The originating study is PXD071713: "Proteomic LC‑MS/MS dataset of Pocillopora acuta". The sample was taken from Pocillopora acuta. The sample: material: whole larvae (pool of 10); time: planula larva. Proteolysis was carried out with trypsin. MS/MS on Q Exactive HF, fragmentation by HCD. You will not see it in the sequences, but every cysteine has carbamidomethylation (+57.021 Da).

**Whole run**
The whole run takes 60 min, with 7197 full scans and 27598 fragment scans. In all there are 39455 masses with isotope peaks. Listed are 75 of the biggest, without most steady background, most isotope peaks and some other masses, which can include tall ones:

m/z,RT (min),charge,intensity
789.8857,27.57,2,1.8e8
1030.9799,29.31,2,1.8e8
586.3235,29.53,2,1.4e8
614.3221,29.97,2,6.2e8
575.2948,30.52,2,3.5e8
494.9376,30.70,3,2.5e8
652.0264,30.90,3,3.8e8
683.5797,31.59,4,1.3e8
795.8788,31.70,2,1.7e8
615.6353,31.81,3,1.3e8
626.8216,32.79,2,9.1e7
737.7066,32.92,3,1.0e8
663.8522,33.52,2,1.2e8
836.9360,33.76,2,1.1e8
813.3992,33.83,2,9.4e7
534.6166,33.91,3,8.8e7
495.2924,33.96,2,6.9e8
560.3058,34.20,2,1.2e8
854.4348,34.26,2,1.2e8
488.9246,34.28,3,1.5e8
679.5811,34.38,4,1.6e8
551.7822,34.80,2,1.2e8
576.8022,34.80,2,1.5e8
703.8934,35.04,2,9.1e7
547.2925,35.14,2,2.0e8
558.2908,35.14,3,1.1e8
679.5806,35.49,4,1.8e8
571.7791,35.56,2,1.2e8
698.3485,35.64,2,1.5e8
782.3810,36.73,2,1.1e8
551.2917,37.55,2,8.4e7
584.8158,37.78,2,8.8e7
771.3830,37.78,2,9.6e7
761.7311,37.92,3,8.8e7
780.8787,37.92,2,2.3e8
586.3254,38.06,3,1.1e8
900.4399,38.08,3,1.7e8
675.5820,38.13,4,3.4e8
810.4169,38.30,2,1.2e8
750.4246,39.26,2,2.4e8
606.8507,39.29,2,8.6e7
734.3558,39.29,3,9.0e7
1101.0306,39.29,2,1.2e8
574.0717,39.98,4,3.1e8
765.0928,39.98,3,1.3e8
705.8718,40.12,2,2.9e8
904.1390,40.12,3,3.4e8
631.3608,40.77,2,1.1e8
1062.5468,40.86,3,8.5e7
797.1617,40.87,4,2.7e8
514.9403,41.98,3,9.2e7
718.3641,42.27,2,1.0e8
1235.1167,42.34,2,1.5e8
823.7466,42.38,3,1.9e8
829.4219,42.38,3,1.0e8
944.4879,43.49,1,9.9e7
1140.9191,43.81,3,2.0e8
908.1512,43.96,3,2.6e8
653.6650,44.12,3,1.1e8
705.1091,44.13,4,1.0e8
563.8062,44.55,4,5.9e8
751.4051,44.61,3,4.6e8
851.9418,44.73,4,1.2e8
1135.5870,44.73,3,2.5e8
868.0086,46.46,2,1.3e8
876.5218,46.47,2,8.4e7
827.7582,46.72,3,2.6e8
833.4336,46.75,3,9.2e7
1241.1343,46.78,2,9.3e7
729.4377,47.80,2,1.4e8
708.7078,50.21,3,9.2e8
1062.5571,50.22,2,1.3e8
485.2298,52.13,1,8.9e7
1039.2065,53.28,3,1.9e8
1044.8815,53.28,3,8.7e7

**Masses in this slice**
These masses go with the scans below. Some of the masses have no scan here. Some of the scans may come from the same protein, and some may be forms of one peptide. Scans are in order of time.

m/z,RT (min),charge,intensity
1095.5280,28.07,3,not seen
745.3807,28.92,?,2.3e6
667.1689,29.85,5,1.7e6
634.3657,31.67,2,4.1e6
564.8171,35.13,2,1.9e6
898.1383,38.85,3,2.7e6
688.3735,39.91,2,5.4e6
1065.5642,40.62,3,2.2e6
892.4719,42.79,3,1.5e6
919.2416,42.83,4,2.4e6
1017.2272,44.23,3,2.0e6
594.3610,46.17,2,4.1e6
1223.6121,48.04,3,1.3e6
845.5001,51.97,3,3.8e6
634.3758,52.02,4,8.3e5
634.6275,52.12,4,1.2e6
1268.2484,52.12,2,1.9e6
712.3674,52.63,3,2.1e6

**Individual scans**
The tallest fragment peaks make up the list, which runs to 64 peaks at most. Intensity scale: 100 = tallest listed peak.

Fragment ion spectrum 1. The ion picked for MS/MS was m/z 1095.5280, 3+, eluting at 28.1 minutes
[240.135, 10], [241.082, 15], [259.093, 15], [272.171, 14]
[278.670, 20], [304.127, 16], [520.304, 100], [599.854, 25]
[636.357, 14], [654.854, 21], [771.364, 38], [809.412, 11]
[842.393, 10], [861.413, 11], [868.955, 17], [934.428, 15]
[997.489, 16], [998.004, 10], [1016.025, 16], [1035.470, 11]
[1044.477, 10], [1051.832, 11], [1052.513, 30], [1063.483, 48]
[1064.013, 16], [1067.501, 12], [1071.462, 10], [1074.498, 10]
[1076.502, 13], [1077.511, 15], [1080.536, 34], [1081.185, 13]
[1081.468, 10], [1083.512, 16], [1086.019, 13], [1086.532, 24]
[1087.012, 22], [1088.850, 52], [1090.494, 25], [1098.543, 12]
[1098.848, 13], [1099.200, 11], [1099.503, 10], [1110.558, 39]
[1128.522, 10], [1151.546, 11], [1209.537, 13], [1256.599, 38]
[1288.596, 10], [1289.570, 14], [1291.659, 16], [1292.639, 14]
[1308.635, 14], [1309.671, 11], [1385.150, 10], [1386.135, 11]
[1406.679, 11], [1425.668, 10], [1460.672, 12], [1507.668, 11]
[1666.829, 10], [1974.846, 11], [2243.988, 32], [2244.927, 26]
Labelled peaks: 272.171 = y2, 278.670 = y4++, 520.304 = y8++, 654.854 = y11++, 771.364 = b6, 868.955 = y16++, 934.428 = b7, 997.489 = y18++, 1035.470 = a8, 1063.483 = b8, 1088.850 = parent-H2O+++, 1110.558 = y20++, 1256.599 = y22++, 1289.570 = b10, 1291.659 = y11-NH3, 1974.846 = b17, 2243.988 = b20
Proposed peptides:
* EIQREDYEPEQEATAANPGDLLQEQRPR with an M+2 precursor, 90%
From: Uncharacterized protein (pdam_00011478, A0A3M6TUQ3, Pocillopora damicornis)

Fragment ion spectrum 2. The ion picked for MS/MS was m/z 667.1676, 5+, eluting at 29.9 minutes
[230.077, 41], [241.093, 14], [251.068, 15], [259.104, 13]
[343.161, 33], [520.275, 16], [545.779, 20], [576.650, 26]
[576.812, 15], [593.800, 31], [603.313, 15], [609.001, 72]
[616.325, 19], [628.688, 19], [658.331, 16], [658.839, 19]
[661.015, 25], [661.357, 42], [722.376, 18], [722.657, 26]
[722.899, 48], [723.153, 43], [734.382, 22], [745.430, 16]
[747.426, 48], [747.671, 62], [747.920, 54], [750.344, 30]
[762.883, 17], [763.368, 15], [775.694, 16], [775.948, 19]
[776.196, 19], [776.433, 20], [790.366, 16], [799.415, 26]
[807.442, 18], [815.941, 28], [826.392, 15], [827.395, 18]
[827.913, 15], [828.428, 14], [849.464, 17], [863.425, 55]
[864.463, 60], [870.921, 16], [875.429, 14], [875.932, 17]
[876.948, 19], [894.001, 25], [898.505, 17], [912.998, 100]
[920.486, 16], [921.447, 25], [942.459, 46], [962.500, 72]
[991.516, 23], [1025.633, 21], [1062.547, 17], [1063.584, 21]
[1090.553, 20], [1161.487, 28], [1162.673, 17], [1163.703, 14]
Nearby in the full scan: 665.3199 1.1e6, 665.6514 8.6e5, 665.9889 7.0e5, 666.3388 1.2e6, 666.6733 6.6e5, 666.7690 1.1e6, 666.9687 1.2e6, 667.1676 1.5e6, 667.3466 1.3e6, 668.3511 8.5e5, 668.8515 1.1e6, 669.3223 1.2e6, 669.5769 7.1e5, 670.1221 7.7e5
Labelled peaks: 230.077 = b2, 343.161 = b3, 576.650 = y14+++, 609.001 = y15+++, 815.941 = y13++, 864.463 = y14++, 898.505 = b16++, 912.998 = y15++
Proposed peptides:
* NDIVVSRPPIIYHPPPEIYHRPDIVVHR with an M+3 precursor, 90%
From: Uncharacterized protein (pdam_00011478, A0A3M6TUQ3, Pocillopora damicornis)

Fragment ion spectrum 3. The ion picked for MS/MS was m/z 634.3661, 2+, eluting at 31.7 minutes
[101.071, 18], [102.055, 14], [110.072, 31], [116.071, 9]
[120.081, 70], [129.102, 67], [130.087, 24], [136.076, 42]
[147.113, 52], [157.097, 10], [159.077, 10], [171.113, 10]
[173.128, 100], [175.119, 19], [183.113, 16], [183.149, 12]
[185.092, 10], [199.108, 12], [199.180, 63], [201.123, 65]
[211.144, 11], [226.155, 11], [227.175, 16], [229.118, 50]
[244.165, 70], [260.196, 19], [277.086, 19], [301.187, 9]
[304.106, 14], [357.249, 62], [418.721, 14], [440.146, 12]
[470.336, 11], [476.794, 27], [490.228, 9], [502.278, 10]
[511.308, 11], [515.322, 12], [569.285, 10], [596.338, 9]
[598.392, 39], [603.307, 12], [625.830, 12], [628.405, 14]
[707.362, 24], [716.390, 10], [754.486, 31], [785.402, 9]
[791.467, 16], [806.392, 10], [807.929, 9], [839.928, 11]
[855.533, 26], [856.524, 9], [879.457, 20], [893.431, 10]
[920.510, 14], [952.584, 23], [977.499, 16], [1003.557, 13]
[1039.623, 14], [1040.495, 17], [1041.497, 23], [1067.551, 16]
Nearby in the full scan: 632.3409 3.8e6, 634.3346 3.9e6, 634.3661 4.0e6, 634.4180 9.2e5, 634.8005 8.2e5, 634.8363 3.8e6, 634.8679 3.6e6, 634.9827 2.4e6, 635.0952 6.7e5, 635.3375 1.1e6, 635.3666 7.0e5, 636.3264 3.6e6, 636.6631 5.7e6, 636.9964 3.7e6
Labelled peaks: 129.102 = y1-H2O, 130.087 = y1-NH3, 147.113 = y1, 201.123 = a2, 229.118 = b2, 260.196 = y2, 357.249 = y3, 470.336 = y4, 476.794 = y10++, 511.308 = y11-H2O++, 598.392 = y6, 754.486 = y8, 855.533 = y9, 952.584 = y10, 1039.623 = y11
Proposed peptides:
* LDSPTGVGALPLK, 99%
From: Uncharacterized protein (pdam_00011478, A0A3M6TUQ3, Pocillopora damicornis)
Likely interfering peptide: TVM[Oxidation]EYLASIPK (2+), giving 244.165 = y2, 515.322 = y5, 628.405 = y6, 791.467 = y7, 920.510 = y8

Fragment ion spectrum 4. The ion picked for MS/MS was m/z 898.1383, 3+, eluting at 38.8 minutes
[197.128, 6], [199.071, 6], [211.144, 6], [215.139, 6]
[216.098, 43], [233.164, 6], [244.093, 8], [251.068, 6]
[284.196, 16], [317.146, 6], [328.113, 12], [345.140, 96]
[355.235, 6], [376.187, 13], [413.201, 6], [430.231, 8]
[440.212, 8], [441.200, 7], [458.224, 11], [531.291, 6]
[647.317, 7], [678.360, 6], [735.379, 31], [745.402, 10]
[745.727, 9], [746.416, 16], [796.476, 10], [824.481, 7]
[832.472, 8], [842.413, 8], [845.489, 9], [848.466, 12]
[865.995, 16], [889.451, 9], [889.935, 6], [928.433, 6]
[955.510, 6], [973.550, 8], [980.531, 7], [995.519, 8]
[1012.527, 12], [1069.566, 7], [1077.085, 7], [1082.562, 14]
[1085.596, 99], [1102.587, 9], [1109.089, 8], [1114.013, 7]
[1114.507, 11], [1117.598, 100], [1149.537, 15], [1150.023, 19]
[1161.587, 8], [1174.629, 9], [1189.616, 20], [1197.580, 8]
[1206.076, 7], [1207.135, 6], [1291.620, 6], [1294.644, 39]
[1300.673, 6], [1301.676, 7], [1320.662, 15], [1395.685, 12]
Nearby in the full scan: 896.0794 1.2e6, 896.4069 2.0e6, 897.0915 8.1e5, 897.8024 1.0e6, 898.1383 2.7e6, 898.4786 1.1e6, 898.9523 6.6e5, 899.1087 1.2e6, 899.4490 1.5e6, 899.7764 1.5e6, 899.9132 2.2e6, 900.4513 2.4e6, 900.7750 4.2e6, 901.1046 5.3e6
Labelled peaks: 199.071 = b2-NH3, 216.098 = b2, 284.196 = int AVL, 317.146 = a3, 328.113 = b3-NH3, 345.140 = b3, 430.231 = a4, 440.212 = b4-H2O, 441.200 = b4-NH3, 458.224 = b4, 796.476 = y7, 832.472 = y15++, 955.510 = y17++, 980.531 = y18-CH4SO++, 1012.527 = y18++, 1085.596 = y20-CH4SO++, 1109.089 = y20-NH3++, 1117.598 = y20++
Proposed peptides:
* TNEIPLNDMPSM[Oxidation]RPAVLPLPSINR with an M+1 precursor, 55%
* TNEIPLNDM[Oxidation]PSMRPAVLPLPSINR with an M+1 precursor, 25%
Localization is not certain.
From: Uncharacterized protein (pdam_00011478, A0A3M6TUQ3, Pocillopora damicornis), if the peptide is right

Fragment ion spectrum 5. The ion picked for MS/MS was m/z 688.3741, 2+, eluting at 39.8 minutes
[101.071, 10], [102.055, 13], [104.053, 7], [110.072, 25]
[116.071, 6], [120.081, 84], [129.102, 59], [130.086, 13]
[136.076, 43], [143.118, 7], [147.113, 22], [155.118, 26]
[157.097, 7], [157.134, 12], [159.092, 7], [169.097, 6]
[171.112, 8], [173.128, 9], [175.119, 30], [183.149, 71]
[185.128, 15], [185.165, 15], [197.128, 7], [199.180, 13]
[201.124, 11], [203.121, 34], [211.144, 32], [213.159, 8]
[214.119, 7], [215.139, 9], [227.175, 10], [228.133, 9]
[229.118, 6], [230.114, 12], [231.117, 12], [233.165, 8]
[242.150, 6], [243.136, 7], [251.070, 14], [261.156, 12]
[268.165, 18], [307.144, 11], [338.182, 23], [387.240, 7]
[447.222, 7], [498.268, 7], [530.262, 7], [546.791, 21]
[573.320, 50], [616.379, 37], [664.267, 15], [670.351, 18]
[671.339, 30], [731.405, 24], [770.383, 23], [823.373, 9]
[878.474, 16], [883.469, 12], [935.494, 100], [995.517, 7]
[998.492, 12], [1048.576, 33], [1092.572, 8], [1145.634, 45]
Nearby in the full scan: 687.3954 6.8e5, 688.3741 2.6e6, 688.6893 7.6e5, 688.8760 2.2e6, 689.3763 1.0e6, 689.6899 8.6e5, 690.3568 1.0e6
Labelled peaks: 104.053 = Imm-M, 120.081 = Imm-F, 175.119 = y1, 203.121 = a2, 231.117 = b2, 268.165 = int PLG, 530.262 = int PLGFD, 573.320 = y11++, 616.379 = y6, 731.405 = y7, 878.474 = y8, 935.494 = y9, 1048.576 = y10, 1145.634 = y11
Proposed peptides:
* VMPLGFDGTGIIR, 99%
From: Uncharacterized protein (pdam_00011478, A0A3M6TUQ3, Pocillopora damicornis)

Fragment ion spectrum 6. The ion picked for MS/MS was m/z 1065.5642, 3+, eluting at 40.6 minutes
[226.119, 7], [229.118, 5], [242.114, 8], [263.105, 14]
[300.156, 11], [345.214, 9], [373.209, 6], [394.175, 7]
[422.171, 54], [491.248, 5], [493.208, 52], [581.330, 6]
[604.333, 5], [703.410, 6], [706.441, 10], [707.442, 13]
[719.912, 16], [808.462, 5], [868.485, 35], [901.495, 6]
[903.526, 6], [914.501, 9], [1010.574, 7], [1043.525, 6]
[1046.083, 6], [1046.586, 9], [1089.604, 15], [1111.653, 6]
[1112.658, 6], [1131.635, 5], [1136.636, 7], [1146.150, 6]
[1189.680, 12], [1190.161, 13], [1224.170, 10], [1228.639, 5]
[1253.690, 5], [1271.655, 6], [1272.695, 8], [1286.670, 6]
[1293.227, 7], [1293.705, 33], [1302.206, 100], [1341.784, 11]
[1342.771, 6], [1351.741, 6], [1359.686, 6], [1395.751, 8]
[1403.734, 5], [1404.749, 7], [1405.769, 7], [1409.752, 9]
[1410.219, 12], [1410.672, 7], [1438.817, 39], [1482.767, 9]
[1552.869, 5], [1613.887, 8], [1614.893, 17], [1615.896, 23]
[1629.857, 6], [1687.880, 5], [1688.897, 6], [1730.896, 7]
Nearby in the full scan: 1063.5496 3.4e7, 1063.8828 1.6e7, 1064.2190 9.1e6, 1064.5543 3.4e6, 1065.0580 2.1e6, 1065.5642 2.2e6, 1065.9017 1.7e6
Labelled peaks: 226.119 = int PQ, 394.175 = a3, 422.171 = b3, 493.208 = b4, 1010.574 = y17++, 1046.083 = y18++, 1046.586 = y18++ iso1, 1089.604 = y19++, 1146.150 = y20++, 1189.680 = y21++, 1253.690 = y22++, 1271.655 = b23++, 1293.227 = y23-H2O++, 1293.705 = y23-NH3++, 1302.206 = y23++, 1351.741 = y24++
Proposed peptides:
* [Gln->pyro-Glu]-QFYAVPQSLSAGQQYPLLSRPNLQPRPR, 90%
From: Uncharacterized protein (pdam_00011478, A0A3M6TUQ3, Pocillopora damicornis)

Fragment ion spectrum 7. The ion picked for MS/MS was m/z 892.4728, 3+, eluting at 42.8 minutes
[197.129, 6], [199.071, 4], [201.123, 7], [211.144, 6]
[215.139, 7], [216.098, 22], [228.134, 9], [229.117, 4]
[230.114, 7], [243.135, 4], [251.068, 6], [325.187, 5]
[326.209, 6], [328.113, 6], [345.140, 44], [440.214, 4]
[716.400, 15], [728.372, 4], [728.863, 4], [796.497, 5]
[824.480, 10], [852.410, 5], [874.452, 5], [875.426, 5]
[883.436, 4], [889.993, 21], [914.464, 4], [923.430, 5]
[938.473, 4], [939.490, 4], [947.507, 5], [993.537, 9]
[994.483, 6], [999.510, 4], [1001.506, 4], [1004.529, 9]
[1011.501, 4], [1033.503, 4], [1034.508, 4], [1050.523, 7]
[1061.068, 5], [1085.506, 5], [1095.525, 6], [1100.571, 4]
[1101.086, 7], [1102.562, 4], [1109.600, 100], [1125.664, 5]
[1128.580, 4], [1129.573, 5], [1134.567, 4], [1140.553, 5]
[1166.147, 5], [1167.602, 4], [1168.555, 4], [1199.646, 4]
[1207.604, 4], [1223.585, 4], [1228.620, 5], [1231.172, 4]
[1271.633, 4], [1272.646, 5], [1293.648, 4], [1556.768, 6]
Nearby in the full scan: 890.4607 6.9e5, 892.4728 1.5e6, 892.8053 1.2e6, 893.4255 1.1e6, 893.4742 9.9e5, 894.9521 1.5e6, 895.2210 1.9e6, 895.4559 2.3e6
Labelled peaks: 199.071 = b2-NH3, 201.123 = int SI, 211.144 = int IP, 215.139 = int EI-CO, 216.098 = b2, 228.134 = int LN, 243.135 = int EI, 325.187 = int PLN, 328.113 = b3-NH3, 345.140 = b3, 440.214 = b4-H2O, 824.480 = y15++, 875.426 = b16-NH3++, 889.993 = y16++, 947.507 = y17++, 1004.529 = y18++, 1061.068 = y19++, 1101.086 = y20-NH3++, 1109.600 = y20++, 1128.580 = b21-H2O++, 1166.147 = y21++
Proposed peptides:
* TNEIPLNDMPSMRPAVLPLPSINR, 90%
From: Uncharacterized protein (pdam_00011478, A0A3M6TUQ3, Pocillopora damicornis)

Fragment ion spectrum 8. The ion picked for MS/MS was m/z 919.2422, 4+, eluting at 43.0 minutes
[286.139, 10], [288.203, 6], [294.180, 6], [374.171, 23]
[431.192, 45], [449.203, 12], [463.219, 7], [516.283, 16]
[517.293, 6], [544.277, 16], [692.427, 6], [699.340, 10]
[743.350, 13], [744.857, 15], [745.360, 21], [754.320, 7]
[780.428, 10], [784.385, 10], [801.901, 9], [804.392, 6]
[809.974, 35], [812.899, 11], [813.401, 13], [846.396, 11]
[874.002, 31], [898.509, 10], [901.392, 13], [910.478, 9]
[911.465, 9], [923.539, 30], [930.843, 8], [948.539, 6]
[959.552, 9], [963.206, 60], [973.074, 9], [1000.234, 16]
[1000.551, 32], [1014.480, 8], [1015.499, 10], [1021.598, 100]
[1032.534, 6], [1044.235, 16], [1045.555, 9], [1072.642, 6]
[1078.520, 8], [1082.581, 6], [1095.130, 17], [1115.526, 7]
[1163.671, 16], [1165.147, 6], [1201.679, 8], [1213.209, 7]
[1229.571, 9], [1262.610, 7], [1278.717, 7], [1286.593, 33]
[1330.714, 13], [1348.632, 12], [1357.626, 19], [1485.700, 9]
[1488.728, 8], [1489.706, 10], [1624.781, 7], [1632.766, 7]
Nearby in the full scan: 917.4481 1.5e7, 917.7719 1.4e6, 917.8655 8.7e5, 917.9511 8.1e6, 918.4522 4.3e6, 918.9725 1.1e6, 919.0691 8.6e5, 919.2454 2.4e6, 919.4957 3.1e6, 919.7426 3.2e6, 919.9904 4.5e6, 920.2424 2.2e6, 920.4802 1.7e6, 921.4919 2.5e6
Labelled peaks: 286.139 = int GID, 374.171 = b3, 431.192 = b4, 449.203 = int YGID, 516.283 = a5, 544.277 = b5, 699.340 = int PPHMVH, 743.350 = b13++, 809.974 = y14++, 874.002 = y16++, 898.509 = y24+++, 923.539 = y17++, 930.843 = y25+++, 948.539 = y8-NH3, 963.206 = y26+++, 973.074 = y18++, 1021.598 = y19++, 1044.235 = y28+++, 1095.130 = y20++, 1163.671 = y21++, 1213.209 = y22++, 1278.717 = y23++, 1348.632 = b12, 1485.700 = b13, 1632.766 = b14
Proposed peptides:
* [Gln->pyro-Glu]-QVYGIDQPPHMVHFPVVGAPILTQTPVVNQRPR, 90%
From: Uncharacterized protein (pdam_00011478, A0A3M6TUQ3, Pocillopora damicornis)

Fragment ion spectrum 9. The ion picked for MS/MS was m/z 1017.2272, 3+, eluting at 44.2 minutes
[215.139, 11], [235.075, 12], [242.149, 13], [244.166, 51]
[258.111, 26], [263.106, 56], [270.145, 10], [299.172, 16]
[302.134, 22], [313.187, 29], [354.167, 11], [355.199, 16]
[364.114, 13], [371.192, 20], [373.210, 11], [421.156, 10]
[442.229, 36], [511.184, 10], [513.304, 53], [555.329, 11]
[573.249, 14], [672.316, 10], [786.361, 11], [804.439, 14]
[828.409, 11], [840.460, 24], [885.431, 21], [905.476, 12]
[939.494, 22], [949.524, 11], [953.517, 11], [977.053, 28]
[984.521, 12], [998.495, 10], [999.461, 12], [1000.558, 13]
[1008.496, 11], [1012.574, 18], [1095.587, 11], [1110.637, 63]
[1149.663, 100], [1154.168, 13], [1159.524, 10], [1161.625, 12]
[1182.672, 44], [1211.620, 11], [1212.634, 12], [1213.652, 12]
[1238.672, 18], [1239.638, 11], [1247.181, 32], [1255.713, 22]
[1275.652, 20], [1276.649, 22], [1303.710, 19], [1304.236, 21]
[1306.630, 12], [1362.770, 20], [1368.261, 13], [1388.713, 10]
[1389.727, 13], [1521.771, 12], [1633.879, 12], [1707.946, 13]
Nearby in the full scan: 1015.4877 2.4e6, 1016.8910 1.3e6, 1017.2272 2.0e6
Labelled peaks: 244.166 = y2, 270.145 = int PAT, 313.187 = b3, 355.199 = int SPVA, 371.192 = int IQE, 442.229 = b4, 513.304 = y5, 828.409 = b8, 977.053 = y17++, 1012.574 = y18++, 1095.587 = b11, 1110.637 = y20++, 1154.168 = y21++, 1182.672 = y22++, 1211.620 = b22++, 1238.672 = y11-NH3, 1247.181 = y23++, 1255.713 = y11, 1303.710 = y24++, 1368.261 = y25++
Proposed peptides:
* AIQELEGSPVAPSRFPLPLQQYLPATPK with an M+2 precursor, 90%
From: Uncharacterized protein (pdam_00011478, A0A3M6TUQ3, Pocillopora damicornis)

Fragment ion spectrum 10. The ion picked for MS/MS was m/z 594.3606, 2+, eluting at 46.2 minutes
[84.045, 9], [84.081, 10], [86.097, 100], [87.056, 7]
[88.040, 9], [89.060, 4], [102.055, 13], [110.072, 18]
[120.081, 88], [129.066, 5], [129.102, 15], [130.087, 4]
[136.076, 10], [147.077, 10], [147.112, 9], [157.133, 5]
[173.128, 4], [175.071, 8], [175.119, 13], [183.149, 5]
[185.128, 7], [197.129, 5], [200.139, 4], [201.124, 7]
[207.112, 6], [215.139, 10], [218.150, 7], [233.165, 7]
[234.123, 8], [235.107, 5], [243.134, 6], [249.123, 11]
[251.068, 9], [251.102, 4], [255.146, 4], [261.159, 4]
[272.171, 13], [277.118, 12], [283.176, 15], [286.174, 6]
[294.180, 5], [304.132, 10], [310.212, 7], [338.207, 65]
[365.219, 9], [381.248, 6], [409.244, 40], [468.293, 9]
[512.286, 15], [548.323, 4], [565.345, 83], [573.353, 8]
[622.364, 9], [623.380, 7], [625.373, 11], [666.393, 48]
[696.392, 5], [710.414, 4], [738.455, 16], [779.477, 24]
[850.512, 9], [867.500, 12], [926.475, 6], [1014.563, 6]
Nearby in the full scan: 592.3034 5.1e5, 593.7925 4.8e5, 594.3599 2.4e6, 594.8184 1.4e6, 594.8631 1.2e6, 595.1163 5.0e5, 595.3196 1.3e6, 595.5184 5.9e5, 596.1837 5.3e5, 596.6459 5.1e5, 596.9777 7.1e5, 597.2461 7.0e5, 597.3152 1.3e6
Labelled peaks: 84.045 = a1, 86.097 = Imm-L/I, 157.133 = int LA-CO, 175.119 = y1, 185.128 = int LA, 197.129 = a2, 207.112 = b2-H2O, 215.139 = int LT, 255.146 = y2-NH3, 272.171 = y2, 283.176 = y5++, 286.174 = int ALT, 294.180 = int PPV, 310.212 = a3, 338.207 = b3, 381.248 = a4, 409.244 = b4, 468.293 = y4, 548.323 = y5-NH3, 565.345 = y5, 623.380 = b6, 666.393 = y6, 779.477 = y7, 850.512 = y8
Proposed peptides:
* [Gln->pyro-Glu]-QILALTPPVPR, 99%
From: Uncharacterized protein (pdam_00011478, A0A3M6TUQ3, Pocillopora damicornis)

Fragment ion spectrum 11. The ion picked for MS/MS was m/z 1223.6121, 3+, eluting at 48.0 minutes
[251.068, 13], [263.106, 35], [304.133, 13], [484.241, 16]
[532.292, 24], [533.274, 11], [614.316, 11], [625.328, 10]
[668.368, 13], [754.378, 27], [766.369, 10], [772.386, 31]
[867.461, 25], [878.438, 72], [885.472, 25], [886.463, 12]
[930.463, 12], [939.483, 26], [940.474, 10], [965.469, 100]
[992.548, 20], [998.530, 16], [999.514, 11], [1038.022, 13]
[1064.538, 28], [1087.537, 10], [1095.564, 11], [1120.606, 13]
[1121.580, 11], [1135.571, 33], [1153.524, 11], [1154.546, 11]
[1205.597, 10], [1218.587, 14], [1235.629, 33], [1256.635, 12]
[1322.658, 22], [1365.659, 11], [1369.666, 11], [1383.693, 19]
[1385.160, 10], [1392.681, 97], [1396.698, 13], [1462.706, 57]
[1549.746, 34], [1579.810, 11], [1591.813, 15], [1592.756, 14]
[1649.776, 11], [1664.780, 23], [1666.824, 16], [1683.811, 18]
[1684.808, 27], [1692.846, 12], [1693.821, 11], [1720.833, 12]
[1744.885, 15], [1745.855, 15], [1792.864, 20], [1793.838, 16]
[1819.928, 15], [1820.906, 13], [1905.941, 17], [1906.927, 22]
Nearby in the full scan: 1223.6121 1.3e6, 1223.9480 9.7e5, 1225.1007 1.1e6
Labelled peaks: 533.274 = y4, 614.316 = b7, 754.378 = b9-H2O, 766.369 = y14-H2O++, 772.386 = b9, 867.461 = b10-H2O, 878.438 = y7, 885.472 = b10, 965.469 = y8, 1064.538 = y9, 1135.571 = y10, 1365.659 = y12, 1383.693 = y26-H2O++, 1392.681 = y26++, 1462.706 = y13, 1549.746 = y14, 1592.756 = y30++, 1664.780 = y15, 1792.864 = y16, 1905.941 = y17
Proposed peptides:
* GAATALESALPPELGASNILQDSPTEAVSPFTQETR, 90%
From: a variant or close relative of Uncharacterized protein (pdam_00011478, A0A3M6TUQ3, Pocillopora damicornis)

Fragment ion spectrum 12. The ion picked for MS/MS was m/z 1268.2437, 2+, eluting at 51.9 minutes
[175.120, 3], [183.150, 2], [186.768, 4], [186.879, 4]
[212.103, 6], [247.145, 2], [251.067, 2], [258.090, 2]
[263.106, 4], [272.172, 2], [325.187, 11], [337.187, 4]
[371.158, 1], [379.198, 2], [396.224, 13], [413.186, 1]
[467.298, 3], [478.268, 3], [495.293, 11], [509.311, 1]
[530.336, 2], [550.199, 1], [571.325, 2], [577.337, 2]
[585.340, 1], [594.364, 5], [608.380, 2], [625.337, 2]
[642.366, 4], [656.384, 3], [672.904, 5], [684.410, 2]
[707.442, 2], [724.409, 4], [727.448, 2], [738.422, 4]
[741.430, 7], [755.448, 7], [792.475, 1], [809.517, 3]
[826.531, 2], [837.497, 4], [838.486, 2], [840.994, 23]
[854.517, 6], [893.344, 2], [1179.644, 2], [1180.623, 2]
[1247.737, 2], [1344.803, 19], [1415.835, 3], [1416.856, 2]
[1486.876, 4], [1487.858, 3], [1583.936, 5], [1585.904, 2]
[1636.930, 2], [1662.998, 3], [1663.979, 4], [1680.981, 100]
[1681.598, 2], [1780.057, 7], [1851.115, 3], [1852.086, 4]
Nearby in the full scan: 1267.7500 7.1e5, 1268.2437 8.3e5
Labelled peaks: 175.120 = y1, 212.103 = int PN, 247.145 = b2, 272.172 = y2, 325.187 = int LPN, 337.187 = int PPAA, 396.224 = int PNLA, 495.293 = int PNLAV, 571.325 = b5, 672.904 = y12++, 684.410 = b6, 727.448 = a7, 738.422 = b7-NH3, 755.448 = b7, 792.475 = y15++, 809.517 = y7, 837.497 = b8-NH3, 840.994 = y16++, 854.517 = b8, 1247.737 = y11, 1344.803 = y12, 1415.835 = y13, 1486.876 = y14, 1583.936 = y15, 1680.981 = y16, 1780.057 = y17
Proposed peptides:
* VFLPNLAVPPAAPPQVNPLLLTPR with an M+1 precursor, 99%
From: Uncharacterized protein (pdam_00011478, A0A3M6TUQ3, Pocillopora damicornis)

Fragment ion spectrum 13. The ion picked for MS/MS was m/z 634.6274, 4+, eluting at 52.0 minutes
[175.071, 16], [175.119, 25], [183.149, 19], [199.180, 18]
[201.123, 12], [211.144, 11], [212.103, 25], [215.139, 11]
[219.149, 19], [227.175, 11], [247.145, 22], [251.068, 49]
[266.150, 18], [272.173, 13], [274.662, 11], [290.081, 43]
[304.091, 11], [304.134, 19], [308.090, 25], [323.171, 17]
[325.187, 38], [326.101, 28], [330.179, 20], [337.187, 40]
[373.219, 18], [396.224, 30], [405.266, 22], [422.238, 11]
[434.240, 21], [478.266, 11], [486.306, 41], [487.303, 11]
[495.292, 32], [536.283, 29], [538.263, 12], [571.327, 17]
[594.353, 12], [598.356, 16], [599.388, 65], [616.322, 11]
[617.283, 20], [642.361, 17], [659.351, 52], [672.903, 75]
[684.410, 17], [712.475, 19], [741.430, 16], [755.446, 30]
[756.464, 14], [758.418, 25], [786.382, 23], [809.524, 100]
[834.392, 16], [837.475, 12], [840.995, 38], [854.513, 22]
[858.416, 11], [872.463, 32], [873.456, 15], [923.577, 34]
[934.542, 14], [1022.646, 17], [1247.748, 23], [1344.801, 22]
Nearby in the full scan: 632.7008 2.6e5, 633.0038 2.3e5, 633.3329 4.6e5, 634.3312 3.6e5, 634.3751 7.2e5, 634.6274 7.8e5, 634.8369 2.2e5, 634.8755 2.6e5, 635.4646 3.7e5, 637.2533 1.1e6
Labelled peaks: 175.119 = y1, 183.149 = int LP-CO, 199.180 = int LL-CO, 211.144 = int LP, 212.103 = int PN, 215.139 = int LT, 219.149 = a2, 227.175 = int LL, 247.145 = b2, 266.150 = int PPA, 272.173 = y2, 323.171 = int PPQ, 325.187 = int LPN, 337.187 = int PPAA, 373.219 = y3, 396.224 = int PNLA, 405.266 = y7++, 422.238 = int PPQV, 434.240 = int PPAAP, 486.306 = y4, 495.292 = int PNLAV, 536.283 = int PPQVN, 571.327 = b5, 599.388 = y5, 672.903 = y12++, 684.410 = b6, 712.475 = y6, 755.446 = b7, 809.524 = y7, 840.995 = y16++, 854.513 = b8, 923.577 = y8, 934.542 = b9-NH3, 1022.646 = y9, 1247.748 = y11, 1344.801 = y12
Proposed peptides:
* VFLPNLAVPPAAPPQVNPLLLTPR with an M+1 precursor, 99%
From: Uncharacterized protein (pdam_00011478, A0A3M6TUQ3, Pocillopora damicornis)

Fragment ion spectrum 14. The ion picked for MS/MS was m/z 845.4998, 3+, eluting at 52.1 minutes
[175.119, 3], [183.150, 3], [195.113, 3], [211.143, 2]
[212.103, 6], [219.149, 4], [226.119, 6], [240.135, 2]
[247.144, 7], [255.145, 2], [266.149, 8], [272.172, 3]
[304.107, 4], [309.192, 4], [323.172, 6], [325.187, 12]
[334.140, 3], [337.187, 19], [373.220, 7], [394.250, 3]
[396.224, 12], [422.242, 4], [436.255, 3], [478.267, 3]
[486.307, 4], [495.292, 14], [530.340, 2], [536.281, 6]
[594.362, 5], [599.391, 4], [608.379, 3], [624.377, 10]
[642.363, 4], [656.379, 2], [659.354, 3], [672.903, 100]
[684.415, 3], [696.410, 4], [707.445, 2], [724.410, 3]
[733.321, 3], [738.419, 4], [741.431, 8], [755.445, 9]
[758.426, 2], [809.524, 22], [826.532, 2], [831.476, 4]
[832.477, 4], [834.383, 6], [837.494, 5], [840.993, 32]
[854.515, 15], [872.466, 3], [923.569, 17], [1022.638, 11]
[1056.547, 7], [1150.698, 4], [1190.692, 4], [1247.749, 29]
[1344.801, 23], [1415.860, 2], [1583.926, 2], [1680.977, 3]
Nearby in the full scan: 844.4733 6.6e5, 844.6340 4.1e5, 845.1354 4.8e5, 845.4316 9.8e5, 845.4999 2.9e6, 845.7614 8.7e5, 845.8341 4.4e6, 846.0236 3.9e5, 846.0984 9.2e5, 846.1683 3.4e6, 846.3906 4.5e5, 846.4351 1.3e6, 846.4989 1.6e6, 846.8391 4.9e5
Labelled peaks: 175.119 = y1, 183.150 = int LP-CO, 195.113 = int PP, 211.143 = int LP, 212.103 = int PN, 219.149 = a2, 226.119 = int PQ, 240.135 = int PAA, 247.144 = b2, 255.145 = y2-NH3, 266.149 = int PPA, 272.172 = y2, 323.172 = int PPQ, 325.187 = int LPN, 337.187 = int PPAA, 373.220 = y3, 396.224 = int PNLA, 422.242 = int PPQV, 486.307 = y4, 495.292 = int PNLAV, 536.281 = int PPQVN, 599.391 = y5, 624.377 = y11++, 672.903 = y12++, 684.415 = b6, 738.419 = b7-NH3, 755.445 = b7, 809.524 = y7, 832.477 = y16-NH3++, 837.494 = b8-NH3, 840.993 = y16++, 854.515 = b8, 923.569 = y8, 1022.638 = y9, 1150.698 = y10, 1190.692 = b12, 1247.749 = y11, 1344.801 = y12, 1583.926 = y15, 1680.977 = y16
Proposed peptides:
* VFLPNLAVPPAAPPQVNPLLLTPR, 99%
From: Uncharacterized protein (pdam_00011478, A0A3M6TUQ3, Pocillopora damicornis)

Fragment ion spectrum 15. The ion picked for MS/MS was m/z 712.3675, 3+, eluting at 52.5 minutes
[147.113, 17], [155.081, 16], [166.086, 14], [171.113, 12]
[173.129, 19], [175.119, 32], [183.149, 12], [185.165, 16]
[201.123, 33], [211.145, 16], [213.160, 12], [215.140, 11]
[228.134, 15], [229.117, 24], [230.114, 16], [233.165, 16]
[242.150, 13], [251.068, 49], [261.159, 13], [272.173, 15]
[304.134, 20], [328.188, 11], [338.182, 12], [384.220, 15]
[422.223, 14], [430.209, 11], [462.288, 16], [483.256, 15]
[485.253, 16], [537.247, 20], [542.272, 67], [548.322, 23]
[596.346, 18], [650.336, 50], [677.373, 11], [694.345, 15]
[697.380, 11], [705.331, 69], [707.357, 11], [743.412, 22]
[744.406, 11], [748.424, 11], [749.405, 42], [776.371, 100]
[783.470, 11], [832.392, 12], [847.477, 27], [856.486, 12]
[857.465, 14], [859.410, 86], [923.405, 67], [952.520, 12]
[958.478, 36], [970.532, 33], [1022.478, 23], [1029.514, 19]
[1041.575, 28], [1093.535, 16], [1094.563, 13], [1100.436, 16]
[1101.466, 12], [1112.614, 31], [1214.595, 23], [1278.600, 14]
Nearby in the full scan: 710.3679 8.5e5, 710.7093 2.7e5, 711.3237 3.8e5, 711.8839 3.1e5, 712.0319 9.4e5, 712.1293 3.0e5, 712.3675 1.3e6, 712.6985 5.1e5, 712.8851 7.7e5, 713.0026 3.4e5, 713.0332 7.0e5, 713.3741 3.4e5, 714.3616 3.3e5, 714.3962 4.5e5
Labelled peaks: 147.113 = y1, 422.223 = y4, 537.247 = y5, 650.336 = y6, 697.380 = b8, 749.405 = y7
Proposed peptides:
* DGLGGILAFEADNLVIDSTSK, 90%
From: Uncharacterized protein (PMEA_00022443, A0AAU9XEG3, Pocillopora meandrina)
Likely interfering peptide: GPSGIALFLGGAAVM[Oxidation]AYGFYR (3+), giving 155.081 = b2, 175.119 = y1, 338.182 = y2, 483.256 = b6, 485.253 = y3, 542.272 = y4, 705.331 = y5, 743.412 = b8, 776.371 = y6, 856.486 = b9, 923.405 = y7, 970.532 = b11, 1022.478 = y8, 1041.575 = b12, 1112.614 = b13

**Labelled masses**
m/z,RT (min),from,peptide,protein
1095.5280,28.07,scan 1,EIQREDYEPEQEATAANPGDLLQEQRPR with an M+2 precursor,Uncharacterized protein (A0A3M6TUQ3)
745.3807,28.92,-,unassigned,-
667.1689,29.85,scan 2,NDIVVSRPPIIYHPPPEIYHRPDIVVHR with an M+3 precursor,Uncharacterized protein (A0A3M6TUQ3)
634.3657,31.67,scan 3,LDSPTGVGALPLK,Uncharacterized protein (A0A3M6TUQ3)
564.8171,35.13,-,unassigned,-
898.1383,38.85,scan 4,TNEIPLNDMPSM[Oxidation]RPAVLPLPSINR with an M+1 precursor (uncertain),"Uncharacterized protein (A0A3M6TUQ3), if the peptide is right"
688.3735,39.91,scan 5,VMPLGFDGTGIIR,Uncharacterized protein (A0A3M6TUQ3)
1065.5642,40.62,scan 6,[Gln->pyro-Glu]-QFYAVPQSLSAGQQYPLLSRPNLQPRPR,Uncharacterized protein (A0A3M6TUQ3)
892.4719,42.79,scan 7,TNEIPLNDMPSMRPAVLPLPSINR,Uncharacterized protein (A0A3M6TUQ3)
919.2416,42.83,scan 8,[Gln->pyro-Glu]-QVYGIDQPPHMVHFPVVGAPILTQTPVVNQRPR,Uncharacterized protein (A0A3M6TUQ3)
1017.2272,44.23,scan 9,AIQELEGSPVAPSRFPLPLQQYLPATPK with an M+2 precursor,Uncharacterized protein (A0A3M6TUQ3)
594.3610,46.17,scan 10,[Gln->pyro-Glu]-QILALTPPVPR,Uncharacterized protein (A0A3M6TUQ3)
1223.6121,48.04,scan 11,GAATALESALPPELGASNILQDSPTEAVSPFTQETR,a variant or close relative of Uncharacterized protein (A0A3M6TUQ3)
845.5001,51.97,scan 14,VFLPNLAVPPAAPPQVNPLLLTPR,Uncharacterized protein (A0A3M6TUQ3)
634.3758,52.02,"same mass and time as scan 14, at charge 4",VFLPNLAVPPAAPPQVNPLLLTPR,Uncharacterized protein (A0A3M6TUQ3)
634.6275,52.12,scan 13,VFLPNLAVPPAAPPQVNPLLLTPR with an M+1 precursor,Uncharacterized protein (A0A3M6TUQ3)
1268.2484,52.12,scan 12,VFLPNLAVPPAAPPQVNPLLLTPR with an M+1 precursor,Uncharacterized protein (A0A3M6TUQ3)
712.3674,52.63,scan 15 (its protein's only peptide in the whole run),DGLGGILAFEADNLVIDSTSK,Uncharacterized protein (A0AAU9XEG3) (rests on one peptide)

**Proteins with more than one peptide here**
- Scans 1, 2, 3, 5, 6, 7, 8, 9, 10, 11, 12, 13 and 14: 11 peptides of Uncharacterized protein (pdam_00011478, A0A3M6TUQ3, Pocillopora damicornis) or of its close relatives. Scan 4 may belong here too.